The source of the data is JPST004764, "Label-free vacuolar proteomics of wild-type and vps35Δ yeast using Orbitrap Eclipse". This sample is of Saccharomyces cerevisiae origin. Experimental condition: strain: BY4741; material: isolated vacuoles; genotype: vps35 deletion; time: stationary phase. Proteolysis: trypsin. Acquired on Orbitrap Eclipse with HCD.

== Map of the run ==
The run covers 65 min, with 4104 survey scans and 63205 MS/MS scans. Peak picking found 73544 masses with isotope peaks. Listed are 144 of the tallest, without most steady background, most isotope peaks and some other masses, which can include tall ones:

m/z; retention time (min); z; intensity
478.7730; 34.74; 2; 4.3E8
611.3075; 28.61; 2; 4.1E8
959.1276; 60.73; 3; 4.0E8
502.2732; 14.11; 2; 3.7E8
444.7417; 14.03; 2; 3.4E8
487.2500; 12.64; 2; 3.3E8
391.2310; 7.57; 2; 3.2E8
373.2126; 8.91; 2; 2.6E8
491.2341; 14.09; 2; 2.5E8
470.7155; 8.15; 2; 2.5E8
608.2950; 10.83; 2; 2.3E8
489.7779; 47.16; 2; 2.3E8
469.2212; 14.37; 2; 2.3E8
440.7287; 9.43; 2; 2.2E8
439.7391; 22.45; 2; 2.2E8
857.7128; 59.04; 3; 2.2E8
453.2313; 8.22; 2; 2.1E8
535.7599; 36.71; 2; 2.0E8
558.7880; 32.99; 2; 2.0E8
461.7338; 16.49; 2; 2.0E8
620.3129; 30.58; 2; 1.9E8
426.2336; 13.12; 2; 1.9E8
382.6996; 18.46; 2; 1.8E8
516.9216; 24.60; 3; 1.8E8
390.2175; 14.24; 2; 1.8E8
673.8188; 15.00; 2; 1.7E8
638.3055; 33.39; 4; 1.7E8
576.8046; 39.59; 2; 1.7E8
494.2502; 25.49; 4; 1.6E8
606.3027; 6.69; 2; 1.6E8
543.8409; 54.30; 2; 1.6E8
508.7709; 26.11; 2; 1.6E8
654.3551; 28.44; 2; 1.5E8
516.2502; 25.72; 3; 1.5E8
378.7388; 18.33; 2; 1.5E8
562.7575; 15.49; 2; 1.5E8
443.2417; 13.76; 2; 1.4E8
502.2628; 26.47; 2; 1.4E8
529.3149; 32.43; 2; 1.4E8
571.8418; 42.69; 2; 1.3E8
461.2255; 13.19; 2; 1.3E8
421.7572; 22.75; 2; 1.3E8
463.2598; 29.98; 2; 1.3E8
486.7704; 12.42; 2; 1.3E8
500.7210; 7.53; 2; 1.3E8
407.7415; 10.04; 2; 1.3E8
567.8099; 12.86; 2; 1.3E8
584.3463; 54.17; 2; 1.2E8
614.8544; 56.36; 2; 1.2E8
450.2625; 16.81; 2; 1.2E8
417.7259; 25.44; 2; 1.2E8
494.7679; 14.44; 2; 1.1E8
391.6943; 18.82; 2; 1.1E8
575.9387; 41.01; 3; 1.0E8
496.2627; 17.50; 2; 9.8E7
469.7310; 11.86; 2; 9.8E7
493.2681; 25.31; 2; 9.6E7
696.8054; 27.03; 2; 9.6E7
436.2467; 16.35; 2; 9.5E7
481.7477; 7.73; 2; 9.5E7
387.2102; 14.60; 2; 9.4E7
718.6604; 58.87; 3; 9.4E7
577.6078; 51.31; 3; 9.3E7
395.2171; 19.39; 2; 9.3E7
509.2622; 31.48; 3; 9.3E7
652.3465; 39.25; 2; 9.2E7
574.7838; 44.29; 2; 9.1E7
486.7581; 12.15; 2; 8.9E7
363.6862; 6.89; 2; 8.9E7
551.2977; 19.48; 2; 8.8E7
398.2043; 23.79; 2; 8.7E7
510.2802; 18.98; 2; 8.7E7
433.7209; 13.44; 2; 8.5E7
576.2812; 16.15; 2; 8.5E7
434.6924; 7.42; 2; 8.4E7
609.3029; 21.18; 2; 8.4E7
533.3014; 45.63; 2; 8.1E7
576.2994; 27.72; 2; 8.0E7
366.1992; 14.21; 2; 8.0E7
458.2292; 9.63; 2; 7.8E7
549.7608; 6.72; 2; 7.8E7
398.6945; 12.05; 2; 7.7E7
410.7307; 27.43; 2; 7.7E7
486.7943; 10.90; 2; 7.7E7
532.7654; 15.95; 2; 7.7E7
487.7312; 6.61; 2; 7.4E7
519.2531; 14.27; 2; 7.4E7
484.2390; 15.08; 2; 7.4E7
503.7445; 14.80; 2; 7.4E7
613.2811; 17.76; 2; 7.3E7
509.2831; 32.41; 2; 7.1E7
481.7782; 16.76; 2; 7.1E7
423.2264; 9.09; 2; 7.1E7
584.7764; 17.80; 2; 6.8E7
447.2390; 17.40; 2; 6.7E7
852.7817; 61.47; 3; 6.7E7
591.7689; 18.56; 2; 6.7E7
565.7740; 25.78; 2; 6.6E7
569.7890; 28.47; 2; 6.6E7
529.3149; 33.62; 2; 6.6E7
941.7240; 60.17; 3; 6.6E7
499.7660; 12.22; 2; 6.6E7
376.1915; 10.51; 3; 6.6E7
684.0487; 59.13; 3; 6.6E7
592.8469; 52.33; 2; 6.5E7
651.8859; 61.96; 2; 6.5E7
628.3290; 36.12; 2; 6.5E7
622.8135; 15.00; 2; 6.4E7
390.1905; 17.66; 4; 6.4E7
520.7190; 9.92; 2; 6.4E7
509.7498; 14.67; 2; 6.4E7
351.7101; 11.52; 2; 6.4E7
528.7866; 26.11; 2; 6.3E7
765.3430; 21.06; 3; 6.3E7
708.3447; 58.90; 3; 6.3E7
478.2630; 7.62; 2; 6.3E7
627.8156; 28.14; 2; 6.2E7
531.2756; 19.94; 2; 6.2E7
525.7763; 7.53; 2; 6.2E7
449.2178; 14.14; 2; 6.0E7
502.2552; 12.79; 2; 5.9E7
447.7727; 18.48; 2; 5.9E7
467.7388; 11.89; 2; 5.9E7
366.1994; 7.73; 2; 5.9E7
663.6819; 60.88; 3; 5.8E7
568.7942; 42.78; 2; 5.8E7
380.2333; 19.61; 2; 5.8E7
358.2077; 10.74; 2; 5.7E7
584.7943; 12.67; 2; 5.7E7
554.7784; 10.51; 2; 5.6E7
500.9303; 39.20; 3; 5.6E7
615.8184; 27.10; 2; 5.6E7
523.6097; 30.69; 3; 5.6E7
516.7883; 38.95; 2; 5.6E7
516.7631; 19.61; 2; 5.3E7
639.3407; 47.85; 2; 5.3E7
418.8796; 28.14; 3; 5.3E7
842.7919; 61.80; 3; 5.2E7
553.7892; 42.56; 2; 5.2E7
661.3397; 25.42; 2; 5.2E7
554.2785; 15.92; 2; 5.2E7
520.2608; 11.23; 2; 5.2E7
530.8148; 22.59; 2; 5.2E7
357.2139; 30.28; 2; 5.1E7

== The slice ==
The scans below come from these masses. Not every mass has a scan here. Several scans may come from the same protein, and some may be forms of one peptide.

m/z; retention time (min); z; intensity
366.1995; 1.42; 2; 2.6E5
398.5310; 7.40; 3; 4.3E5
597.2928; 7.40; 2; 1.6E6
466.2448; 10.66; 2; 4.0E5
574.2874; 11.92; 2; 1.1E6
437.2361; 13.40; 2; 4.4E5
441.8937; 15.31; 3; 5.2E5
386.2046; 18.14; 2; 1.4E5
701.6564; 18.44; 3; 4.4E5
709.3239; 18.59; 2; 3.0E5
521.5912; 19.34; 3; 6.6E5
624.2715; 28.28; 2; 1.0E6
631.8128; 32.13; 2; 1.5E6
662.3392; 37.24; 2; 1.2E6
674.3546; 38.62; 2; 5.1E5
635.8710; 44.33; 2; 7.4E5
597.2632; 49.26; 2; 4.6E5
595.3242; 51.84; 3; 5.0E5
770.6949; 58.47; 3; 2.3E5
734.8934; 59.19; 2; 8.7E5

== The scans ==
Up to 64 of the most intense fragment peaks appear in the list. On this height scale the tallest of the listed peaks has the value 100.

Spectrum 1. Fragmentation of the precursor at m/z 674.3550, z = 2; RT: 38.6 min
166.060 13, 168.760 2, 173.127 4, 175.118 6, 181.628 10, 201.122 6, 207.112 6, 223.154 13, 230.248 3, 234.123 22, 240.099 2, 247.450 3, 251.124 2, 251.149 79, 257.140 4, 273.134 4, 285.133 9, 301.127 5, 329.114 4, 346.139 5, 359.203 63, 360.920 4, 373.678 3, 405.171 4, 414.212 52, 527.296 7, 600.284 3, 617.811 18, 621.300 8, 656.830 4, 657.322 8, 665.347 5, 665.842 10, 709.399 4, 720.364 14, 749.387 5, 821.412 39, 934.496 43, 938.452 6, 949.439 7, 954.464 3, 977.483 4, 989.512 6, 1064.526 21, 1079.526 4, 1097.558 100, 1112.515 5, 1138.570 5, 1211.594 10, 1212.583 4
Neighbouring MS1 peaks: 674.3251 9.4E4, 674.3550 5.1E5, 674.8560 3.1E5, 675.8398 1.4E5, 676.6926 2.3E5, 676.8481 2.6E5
Ion assignments: y1 +R at 175.118, y3 +PS at 359.203, y5 +FD at 621.300, y6 +V at 720.364, y7 +T at 821.412, y8 +I at 934.496, y9 +Y at 1097.558, y10²⁺ +H at 617.811, b2 +LH at 251.149, b3 +Y at 414.212, b4 +I at 527.296, b8 at 989.512, b6-H2O at 709.399, a2 at 223.154, precursor-H2O²⁺ at 665.347, precursor-NH3²⁺ at 665.842, internal-TV-CO at 173.127, internal-TV at 201.122, internal-HY-CO at 273.134, internal-HY at 301.127
Ranked matches:
1. LHYITVFDPSR (near certain, 99%)

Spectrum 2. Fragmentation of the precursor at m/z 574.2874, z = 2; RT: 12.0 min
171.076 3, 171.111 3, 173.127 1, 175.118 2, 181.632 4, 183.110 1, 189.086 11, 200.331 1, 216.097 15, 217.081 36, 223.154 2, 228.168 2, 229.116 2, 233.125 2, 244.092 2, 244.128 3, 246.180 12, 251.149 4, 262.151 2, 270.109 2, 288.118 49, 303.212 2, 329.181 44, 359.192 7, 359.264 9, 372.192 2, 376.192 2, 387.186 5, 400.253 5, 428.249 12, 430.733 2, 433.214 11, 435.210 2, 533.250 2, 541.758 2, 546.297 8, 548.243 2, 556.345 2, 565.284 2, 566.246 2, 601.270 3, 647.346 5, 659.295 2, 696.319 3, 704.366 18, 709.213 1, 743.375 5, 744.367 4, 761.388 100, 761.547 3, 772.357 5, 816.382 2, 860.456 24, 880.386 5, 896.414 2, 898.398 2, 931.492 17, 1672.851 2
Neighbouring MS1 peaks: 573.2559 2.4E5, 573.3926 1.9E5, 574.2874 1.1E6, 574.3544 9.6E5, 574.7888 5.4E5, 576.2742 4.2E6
Ion assignments: y1 +R at 175.118, y2 +S at 262.151, y3 +N at 376.192, y4 +G at 433.214, y5 +I at 546.297, y6 +T at 647.346, y7 +G at 704.366, y8 +G at 761.388, y9 +V at 860.456, y9²⁺ at 430.733, y10 +A at 931.492, b2 +SE at 217.081, b3 +A at 288.118, b4 +V at 387.186, y8-H2O at 743.375, y8-NH3 at 744.367, y8-H2O²⁺ at 372.192, b3-H2O at 270.109, a2 at 189.086, a4 at 359.192, precursor-H2O²⁺ at 565.284, internal-AV at 171.111, internal-GGT at 216.097, internal-GGTI at 329.181
Ranked matches:
1. SEAVGGTIGNSR (near certain, 99%)

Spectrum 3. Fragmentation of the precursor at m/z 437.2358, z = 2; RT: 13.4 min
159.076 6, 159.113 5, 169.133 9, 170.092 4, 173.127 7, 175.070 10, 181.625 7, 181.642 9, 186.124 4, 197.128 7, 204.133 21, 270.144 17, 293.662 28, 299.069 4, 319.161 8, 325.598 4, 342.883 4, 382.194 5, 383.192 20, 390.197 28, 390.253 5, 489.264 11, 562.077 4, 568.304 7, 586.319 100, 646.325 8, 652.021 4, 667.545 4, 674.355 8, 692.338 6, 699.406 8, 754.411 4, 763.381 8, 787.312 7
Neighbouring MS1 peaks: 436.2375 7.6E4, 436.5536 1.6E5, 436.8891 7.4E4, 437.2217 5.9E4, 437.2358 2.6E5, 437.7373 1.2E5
Ion assignments: y2 +GK at 204.133, y3 +D at 319.161, y4 +A at 390.197, y5 +V at 489.264, y6 +P at 586.319, y6²⁺ at 293.662, y7 +L at 699.406, b2 +SS at 175.070, y2-H2O at 186.124, y6-H2O at 568.304, b3-H2O at 270.144, internal-PV-CO at 169.133, internal-PV at 197.128, internal-PVAD at 383.192
Ranked matches:
1. SSLPVADGK (near certain, 99%)

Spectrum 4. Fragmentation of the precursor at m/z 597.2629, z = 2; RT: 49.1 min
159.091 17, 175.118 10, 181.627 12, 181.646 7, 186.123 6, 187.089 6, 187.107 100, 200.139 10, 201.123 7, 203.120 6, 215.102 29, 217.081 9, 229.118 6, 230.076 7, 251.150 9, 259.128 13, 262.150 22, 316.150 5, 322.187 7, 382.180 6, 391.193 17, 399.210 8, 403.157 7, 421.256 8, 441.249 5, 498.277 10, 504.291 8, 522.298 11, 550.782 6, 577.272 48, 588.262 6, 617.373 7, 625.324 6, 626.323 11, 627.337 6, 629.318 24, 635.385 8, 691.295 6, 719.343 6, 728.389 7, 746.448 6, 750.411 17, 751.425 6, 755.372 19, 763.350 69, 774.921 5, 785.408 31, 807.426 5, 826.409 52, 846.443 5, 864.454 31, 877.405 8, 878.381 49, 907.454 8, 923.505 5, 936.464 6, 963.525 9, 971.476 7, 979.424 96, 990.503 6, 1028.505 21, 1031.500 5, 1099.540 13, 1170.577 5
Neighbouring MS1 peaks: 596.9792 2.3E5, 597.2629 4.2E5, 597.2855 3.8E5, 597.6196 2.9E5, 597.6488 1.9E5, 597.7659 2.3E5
Ion assignments: y1 +R at 175.118, y2 +S at 262.150, y3 +E at 391.193, y4 +W at 577.272, y5 +W at 763.350, y5²⁺ at 382.180, y6 +D at 878.381, y7 +T at 979.424, b2 +DV at 215.102, b3 +T at 316.150, a2 at 187.107, precursor-H2O²⁺ at 588.262, internal-VT at 201.123, internal-TD at 217.081, internal-TDW at 403.157, immonium W at 159.091
Ranked matches:
1. DVTDWWESR (near certain, 99%)

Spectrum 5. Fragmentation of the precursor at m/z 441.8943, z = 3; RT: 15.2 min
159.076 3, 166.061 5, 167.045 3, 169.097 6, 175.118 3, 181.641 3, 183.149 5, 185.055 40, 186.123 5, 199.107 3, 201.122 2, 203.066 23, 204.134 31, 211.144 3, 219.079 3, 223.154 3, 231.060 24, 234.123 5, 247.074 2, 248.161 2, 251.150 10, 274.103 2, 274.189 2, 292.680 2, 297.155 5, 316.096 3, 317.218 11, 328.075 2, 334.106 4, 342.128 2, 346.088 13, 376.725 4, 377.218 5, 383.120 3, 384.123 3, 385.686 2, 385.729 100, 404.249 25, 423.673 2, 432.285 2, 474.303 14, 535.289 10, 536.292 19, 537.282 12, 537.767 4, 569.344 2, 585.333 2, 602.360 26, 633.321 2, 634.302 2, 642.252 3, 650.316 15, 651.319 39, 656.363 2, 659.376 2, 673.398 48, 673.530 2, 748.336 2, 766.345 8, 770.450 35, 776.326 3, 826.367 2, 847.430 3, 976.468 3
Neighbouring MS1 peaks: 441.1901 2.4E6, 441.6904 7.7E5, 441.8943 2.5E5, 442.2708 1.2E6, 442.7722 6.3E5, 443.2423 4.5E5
Ion assignments: y2 +TK at 248.161, y4 +LA at 432.285, y5 +H at 569.344, y7 +DY at 847.430, y8 +E at 976.468, b2 +IH at 251.150, a2 at 223.154
Ranked matches:
1. IHPEDYHLATK (very likely, 90%)
Likely interfering peptide: DDDMSLGK [z=2] - y2 at 204.134, b2 at 231.060, y3 at 317.218, b3 at 346.088, y4 at 404.249, y5 at 535.289, y6 at 650.316

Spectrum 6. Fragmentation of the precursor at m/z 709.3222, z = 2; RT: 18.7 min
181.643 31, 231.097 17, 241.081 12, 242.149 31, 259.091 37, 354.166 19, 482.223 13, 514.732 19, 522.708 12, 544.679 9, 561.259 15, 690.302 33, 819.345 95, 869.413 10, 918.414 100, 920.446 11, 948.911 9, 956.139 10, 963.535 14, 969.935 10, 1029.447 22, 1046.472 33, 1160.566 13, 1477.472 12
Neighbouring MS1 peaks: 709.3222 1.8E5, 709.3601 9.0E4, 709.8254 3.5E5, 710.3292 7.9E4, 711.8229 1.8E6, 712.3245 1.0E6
Ion assignments: y4 at 561.259, y5 +E at 690.302, y6 +E at 819.345, y7 +V at 918.414, y8 +Q at 1046.472, b2 +EE at 259.091, y8-NH3 at 1029.447, y8-H2O²⁺ at 514.732, b2-H2O at 241.081, b3-H2O at 354.166, b4-H2O at 482.223, a2 at 231.097, internal-LQ at 242.149
Ranked matches:
1. EELQVEEEQER (near certain, 99%)

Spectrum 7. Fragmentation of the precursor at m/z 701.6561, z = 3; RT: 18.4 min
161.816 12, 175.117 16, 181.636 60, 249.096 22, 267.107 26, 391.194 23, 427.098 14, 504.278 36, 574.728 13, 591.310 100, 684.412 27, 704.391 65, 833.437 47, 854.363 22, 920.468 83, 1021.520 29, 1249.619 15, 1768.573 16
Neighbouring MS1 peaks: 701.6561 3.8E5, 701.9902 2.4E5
Ion assignments: y1 +R at 175.117, y3 +SE at 391.194, y4 +L at 504.278, y5 +S at 591.310, y6 +L at 704.391, y7 +E at 833.437, y8 +S at 920.468, y9 +T at 1021.520, b2 +EH at 267.107, b7 at 854.363, b2-H2O at 249.096
Ranked matches:
1. EHQETTQNNTSELSLSER (near certain, 99%)

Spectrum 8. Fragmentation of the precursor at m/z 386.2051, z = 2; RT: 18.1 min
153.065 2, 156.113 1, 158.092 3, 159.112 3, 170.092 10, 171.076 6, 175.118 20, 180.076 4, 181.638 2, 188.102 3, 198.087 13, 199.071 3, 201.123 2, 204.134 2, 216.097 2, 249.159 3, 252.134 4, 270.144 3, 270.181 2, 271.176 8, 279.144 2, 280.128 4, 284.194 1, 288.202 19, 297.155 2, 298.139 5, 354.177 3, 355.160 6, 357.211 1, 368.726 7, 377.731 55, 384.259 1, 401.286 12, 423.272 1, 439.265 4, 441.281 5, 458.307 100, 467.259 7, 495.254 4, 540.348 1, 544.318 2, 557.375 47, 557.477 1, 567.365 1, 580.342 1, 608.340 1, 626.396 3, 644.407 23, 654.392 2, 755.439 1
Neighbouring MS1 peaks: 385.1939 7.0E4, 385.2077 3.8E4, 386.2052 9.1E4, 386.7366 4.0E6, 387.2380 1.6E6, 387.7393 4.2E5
Ion assignments: y2 +GK at 204.134, y5 +SGF at 495.254, y6 +I at 608.340, a2 at 249.159
Ranked matches:
1. YISGFGK (toss-up, 55%)
Likely interfering peptide: QSVGLIR [z=2] - y1 at 175.118, b2 at 216.097, y2 at 288.202, y3 at 401.286, y4 at 458.307, y5 at 557.375, y6 at 644.407

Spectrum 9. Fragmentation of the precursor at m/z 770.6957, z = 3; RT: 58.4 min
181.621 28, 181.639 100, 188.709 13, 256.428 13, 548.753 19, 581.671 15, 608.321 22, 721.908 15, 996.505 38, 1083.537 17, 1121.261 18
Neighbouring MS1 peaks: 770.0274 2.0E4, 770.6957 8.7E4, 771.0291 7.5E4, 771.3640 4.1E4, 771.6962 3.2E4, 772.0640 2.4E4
Ion assignments: y8 at 996.505, y9 +S at 1083.537, b5 at 608.321, b9²⁺ at 548.753
Ranked matches:
1. KNDIHPFEDMSPLEFFSEK (toss-up, 60%)

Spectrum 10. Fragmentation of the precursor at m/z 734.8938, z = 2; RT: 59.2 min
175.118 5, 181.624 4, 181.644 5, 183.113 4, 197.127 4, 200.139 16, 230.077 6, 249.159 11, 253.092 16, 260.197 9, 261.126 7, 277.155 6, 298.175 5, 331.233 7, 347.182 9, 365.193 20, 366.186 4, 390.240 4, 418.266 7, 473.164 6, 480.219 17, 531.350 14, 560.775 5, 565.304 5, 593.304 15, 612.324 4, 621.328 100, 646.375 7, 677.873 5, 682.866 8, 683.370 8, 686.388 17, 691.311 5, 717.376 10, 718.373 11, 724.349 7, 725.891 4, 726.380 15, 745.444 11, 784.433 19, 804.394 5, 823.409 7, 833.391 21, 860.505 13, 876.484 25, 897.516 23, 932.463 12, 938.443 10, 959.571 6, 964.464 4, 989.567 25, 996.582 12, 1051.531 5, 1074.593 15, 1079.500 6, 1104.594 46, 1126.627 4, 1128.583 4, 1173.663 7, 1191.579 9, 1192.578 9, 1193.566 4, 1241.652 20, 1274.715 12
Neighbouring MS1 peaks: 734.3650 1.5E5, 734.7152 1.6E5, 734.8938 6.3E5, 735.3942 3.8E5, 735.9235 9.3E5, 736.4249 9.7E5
Ion assignments: y2 +LK at 260.197, y3 +A at 331.233, y4 +S at 418.266, y5 +L at 531.350, y6 +D at 646.375, y7 +V at 745.444, y8 +M at 876.484, y9 +I at 989.567, y10 +D at 1104.594, y11 +H at 1241.652, y11²⁺ at 621.328, y12²⁺ +L at 677.873, b3 +NLH at 365.193, b4 +D at 480.219, b5 +I at 593.304, b6 +M at 724.349, b7 +V at 823.409, b8 +D at 938.443, b9 +L at 1051.531, y11-H2O²⁺ at 612.324, b3-H2O at 347.182, b10-H2O²⁺ at 560.775, b11-H2O at 1191.579, a2 at 200.139, a5 at 565.304, precursor-H2O²⁺ at 725.891, precursor-NH3²⁺ at 726.380, internal-HD at 253.092, b11-H2O+i at 1192.578
Ranked matches:
1. NLHDIMVDLSALK (near certain, 99%)
Likely interfering peptide: DNNEVIYSVFIR [z=2] - y1 at 175.118, b2 at 230.077, b4 at 473.164, y6 at 784.433, y7 at 897.516, y8 at 996.582

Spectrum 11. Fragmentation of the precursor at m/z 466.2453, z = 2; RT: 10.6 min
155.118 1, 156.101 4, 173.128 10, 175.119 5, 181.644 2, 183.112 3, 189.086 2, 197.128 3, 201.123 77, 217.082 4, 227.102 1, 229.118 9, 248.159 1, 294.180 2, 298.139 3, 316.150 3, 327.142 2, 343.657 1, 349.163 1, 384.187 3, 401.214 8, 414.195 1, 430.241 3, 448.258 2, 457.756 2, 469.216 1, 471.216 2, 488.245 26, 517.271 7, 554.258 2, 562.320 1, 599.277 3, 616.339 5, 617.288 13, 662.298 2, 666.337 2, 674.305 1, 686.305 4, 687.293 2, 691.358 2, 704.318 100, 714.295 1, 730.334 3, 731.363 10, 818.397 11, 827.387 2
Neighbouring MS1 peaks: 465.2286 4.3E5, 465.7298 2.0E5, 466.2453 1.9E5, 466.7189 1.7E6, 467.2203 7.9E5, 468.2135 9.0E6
Ion assignments: y1 +R at 175.119, y4 +PSA at 430.241, y5 +S at 517.271, y6 +V at 616.339, y7 +D at 731.363, y8 +S at 818.397, b2 +IS at 201.123, b3 +D at 316.150, b2-H2O at 183.112, b3-H2O at 298.139, a2 at 173.128
Ranked matches:
1. ISDVSPSAR (near certain, 99%)
Likely interfering peptide: DISESPER [z=2] - b2 at 229.118, y3 at 401.214, y4 at 488.245, y5 at 617.288, y6 at 704.318

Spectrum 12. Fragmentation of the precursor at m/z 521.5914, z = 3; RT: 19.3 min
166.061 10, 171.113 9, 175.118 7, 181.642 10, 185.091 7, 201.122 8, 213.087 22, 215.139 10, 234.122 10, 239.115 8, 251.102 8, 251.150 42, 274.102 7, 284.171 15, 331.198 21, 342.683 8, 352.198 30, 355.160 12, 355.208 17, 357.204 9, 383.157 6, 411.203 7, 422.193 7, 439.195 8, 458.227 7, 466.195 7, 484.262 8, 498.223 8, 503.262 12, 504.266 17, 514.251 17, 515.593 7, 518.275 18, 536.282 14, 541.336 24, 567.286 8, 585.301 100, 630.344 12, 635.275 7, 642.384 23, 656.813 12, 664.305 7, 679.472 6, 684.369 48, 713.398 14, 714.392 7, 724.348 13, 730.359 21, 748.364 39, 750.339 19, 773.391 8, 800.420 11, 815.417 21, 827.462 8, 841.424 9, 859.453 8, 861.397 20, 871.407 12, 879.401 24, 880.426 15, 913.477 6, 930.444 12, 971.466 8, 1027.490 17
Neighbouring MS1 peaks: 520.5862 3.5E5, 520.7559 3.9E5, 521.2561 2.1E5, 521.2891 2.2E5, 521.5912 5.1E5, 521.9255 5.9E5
Ion assignments: y2 +HK at 284.171, y3 +A at 355.208, y5 +TE at 585.301, y6 +V at 684.369, y6²⁺ at 342.683, y7 +M at 815.417, y8 +D at 930.444, y9 +P at 1027.490, y9²⁺ at 514.251, y12²⁺ +TPS at 656.813, b2 +IH at 251.150, b3 +T at 352.198, b5 +PS at 536.282, b7 +PD at 748.364, b8 +M at 879.401, y5-H2O at 567.286, b5-H2O at 518.275, b7-H2O at 730.359, b8-H2O at 861.397, precursor-H2O³⁺ at 515.593, internal-PS at 185.091, internal-VT at 201.122, internal-PD at 213.087, internal-HT at 239.115, internal-TEAH at 439.195
Ranked matches:
1. IHTPSPDMVTEAHK (near certain, 99%)

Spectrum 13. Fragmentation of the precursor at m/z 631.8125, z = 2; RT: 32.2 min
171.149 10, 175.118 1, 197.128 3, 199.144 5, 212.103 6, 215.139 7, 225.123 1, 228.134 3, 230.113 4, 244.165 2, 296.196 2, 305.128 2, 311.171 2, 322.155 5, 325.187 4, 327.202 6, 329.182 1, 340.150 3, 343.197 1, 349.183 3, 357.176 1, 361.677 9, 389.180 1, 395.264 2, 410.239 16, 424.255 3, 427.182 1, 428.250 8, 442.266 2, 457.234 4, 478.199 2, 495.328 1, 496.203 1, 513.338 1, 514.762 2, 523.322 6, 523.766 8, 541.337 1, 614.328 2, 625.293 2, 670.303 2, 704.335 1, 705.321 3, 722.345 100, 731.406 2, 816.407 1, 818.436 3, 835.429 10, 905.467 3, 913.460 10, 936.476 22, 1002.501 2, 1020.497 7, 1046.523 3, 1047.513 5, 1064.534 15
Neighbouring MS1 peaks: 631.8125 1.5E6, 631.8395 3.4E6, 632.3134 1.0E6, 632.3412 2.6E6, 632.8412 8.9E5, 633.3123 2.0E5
Ion assignments: y2 +PK at 244.165, y7 at 731.406, y8 +S at 818.436, y9 +S at 905.467, y10 +D at 1020.497, y6-H2O at 614.328, b2-H2O at 225.123, b3-H2O at 340.150, b4-H2O at 427.182, a2 at 215.139
Ranked matches:
1. EIDSSVPFGSPK (very likely, 90%)
Likely interfering peptide: VVQTIPFESSR [z=2] - y1 at 175.118, b2 at 199.144, b3 at 327.202, y3 at 349.183, b4 at 428.250, b5 at 541.337, y5 at 625.293, y6 at 722.345, y7 at 835.429, y8 at 936.476, y9 at 1064.534

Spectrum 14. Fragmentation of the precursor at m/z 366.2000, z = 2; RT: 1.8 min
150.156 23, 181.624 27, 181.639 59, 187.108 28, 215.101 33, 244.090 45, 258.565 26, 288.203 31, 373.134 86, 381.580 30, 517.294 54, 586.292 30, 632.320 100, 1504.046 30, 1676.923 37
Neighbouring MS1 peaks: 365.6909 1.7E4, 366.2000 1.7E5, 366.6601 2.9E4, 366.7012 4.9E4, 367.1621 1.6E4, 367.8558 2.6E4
Ion assignments: y5 at 517.294, y6 +D at 632.320, b2 +VD at 215.101, a2 at 187.108
Ranked matches:
1. VDAAVEK (very likely, 90%)

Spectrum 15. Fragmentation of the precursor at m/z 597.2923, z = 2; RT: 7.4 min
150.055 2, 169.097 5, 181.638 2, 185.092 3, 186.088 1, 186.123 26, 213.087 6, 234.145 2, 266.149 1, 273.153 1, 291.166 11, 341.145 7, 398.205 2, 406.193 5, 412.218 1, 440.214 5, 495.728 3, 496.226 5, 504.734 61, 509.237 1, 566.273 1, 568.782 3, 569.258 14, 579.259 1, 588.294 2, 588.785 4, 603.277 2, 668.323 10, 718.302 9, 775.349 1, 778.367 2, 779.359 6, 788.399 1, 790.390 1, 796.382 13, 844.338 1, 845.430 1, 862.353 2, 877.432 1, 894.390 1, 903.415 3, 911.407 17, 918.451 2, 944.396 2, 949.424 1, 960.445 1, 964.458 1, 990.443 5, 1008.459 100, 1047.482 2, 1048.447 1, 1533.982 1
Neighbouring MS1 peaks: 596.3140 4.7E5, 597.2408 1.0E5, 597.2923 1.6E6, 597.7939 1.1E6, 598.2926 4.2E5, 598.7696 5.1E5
Ion assignments: y2 +SK at 234.145, y3 +G at 291.166, y4 +D at 406.193, y5 +Y at 569.258, y6 +V at 668.323, y7 +Q at 796.382, y8 +D at 911.407, y9 +P at 1008.459, y9²⁺ at 504.734, y10²⁺ +K at 568.782, b2 +GK at 186.123, b4 +PD at 398.205, b7 +QVY at 788.399, b8 +D at 903.415, b9 +G at 960.445, b10 +S at 1047.482, y3-H2O at 273.153, y7-H2O at 778.367, y7-NH3 at 779.359, y8-NH3 at 894.390, y9-H2O at 990.443, y9-H2O²⁺ at 495.728, y9-NH3²⁺ at 496.226, b2-NH3 at 169.097, b3-NH3 at 266.149, b5-NH3 at 509.237, precursor-H2O²⁺ at 588.294, precursor-NH3²⁺ at 588.785, internal-PD-CO at 185.092, internal-PD at 213.087, internal-PDQ at 341.145, internal-PDQV at 440.214, internal-PDQVY at 603.277, internal-PDQVYD at 718.302
Ranked matches:
1. GKPDQVYDGSK (near certain, 99%)

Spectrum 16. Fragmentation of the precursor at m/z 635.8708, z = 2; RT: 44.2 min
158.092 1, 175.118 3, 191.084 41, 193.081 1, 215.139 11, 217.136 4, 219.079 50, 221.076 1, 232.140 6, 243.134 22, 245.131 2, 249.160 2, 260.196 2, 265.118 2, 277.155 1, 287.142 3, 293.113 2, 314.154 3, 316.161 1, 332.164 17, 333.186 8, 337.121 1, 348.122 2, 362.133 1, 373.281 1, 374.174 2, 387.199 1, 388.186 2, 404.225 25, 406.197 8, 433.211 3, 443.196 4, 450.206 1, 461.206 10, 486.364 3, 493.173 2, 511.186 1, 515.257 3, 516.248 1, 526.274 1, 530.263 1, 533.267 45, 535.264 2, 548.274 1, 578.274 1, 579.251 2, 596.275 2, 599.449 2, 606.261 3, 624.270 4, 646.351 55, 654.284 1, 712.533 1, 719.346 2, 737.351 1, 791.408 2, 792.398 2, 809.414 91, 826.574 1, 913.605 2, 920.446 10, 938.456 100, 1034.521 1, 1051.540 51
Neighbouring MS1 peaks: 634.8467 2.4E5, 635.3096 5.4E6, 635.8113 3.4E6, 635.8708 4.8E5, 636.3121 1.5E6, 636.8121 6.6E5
Ion assignments: y2 +IK at 260.196, y3 +I at 373.281, y4 +I at 486.364, y5 +I at 599.449, y6 +L at 712.533, y7 +N at 826.574, y8 +S at 913.605, b6-H2O at 654.284
Ranked matches:
1. ENNSNLIIIIK (very likely, 90%)

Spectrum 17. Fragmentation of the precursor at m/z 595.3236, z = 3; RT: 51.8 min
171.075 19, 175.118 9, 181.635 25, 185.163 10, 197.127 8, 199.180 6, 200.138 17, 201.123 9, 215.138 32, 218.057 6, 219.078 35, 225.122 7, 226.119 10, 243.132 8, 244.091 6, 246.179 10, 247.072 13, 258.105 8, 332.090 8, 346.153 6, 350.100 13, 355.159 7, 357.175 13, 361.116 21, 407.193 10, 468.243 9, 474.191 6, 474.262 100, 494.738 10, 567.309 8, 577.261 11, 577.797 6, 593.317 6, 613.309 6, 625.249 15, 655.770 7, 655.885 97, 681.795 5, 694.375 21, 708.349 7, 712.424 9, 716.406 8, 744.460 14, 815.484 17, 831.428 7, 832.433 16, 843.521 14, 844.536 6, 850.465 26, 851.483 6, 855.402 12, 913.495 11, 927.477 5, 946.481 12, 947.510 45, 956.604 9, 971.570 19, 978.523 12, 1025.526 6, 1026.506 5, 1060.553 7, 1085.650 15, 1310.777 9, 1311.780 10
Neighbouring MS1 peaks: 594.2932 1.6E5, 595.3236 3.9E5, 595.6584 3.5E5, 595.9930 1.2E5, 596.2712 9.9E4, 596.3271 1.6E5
Ion assignments: y6 at 744.460, y7 +V at 843.521, y8 +L at 956.604, y9 +E at 1085.650, y11 +PQ at 1310.777, y11²⁺ at 655.885, y12²⁺ +I at 712.424, b2 +DM at 247.072, b3 +N at 361.116, b4 +I at 474.191, a2 at 219.078, internal-PQE at 355.159, internal-LEN at 357.175, internal-IPQE at 468.243, internal-PQELV at 567.309, y11+i at 1311.780
Ranked matches:
1. DMNIPQELVLENIKK (near certain, 99%)

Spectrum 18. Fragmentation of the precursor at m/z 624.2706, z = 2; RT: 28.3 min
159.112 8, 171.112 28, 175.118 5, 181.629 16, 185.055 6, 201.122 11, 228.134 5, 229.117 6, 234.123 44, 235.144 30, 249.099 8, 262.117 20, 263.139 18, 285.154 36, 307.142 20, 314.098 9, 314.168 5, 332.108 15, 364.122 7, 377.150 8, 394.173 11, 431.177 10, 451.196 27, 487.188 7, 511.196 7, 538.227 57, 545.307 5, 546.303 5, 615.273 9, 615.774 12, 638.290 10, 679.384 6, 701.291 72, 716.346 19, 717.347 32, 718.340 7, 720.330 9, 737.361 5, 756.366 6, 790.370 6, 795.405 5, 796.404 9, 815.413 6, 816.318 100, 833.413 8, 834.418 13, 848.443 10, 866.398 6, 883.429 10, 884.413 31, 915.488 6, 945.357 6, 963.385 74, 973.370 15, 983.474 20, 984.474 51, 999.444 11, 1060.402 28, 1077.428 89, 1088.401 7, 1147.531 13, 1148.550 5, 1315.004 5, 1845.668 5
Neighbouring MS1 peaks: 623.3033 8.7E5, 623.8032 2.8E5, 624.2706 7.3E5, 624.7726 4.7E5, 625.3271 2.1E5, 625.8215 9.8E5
Ion assignments: y2 +C[Carbamidomethyl]K at 307.142, y3 +S at 394.173, y4 +G at 451.196, y5 +S at 538.227, y6 +Y at 701.291, y7 +D at 816.318, y8 +F at 963.385, y9 +N at 1077.428, b2 +GI at 171.112, b3 +N at 285.154, y3-NH3 at 377.150, y9-NH3 at 1060.402, internal-IN at 228.134, internal-NF-CO at 234.123, internal-NF at 262.117
Ranked matches:
1. GINFDYSGSC[Carbamidomethyl]K (near certain, 99%)

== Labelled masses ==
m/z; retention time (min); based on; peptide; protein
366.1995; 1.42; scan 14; VDAAVEK; TIF3
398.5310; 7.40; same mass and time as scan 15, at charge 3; GKPDQVYDGSK; RIB4
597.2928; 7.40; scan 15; GKPDQVYDGSK; RIB4
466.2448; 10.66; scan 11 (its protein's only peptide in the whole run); ISDVSPSAR; YPL257W (rests on one peptide)
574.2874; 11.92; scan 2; SEAVGGTIGNSR; CCZ1
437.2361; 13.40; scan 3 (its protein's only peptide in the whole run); SSLPVADGK; BSC2 (rests on one peptide)
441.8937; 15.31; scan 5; IHPEDYHLATK; SPT6
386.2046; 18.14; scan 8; YISGFGK (uncertain); SPT6, if the peptide is right
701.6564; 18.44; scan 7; EHQETTQNNTSELSLSER; CCZ1
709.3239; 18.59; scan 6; EELQVEEEQER; CCZ1
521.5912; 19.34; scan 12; IHTPSPDMVTEAHK; RPF2
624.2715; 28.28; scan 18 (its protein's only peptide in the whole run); GINFDYSGSC[Carbamidomethyl]K; YNR061C (rests on one peptide)
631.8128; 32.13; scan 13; EIDSSVPFGSPK; CCZ1
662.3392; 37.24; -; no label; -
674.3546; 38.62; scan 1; LHYITVFDPSR; CCZ1
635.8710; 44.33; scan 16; ENNSNLIIIIK; CCZ1
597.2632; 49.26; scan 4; DVTDWWESR; CCZ1
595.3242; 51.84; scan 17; DMNIPQELVLENIKK; GTR1
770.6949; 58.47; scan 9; KNDIHPFEDMSPLEFFSEK (uncertain); RPF2, if the peptide is right
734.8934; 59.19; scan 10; NLHDIMVDLSALK; RPF2

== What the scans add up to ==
- Scans 1, 2, 4, 6, 7, 13 and 16: 7 peptides of Vacuolar fusion protein CCZ1 (CCZ1, P38273). These scans cover residues 3-13, 279-289, 308-325, 398-409, 515-526, 649-659 and 694-702 of its 704 residues.
- Scans 10 and 12: 2 peptides of Ribosome biogenesis protein RPF2 (RPF2, P36160). These scans cover residues 41-53 and 237-250 of its 344 residues. Scan 9 may belong here too.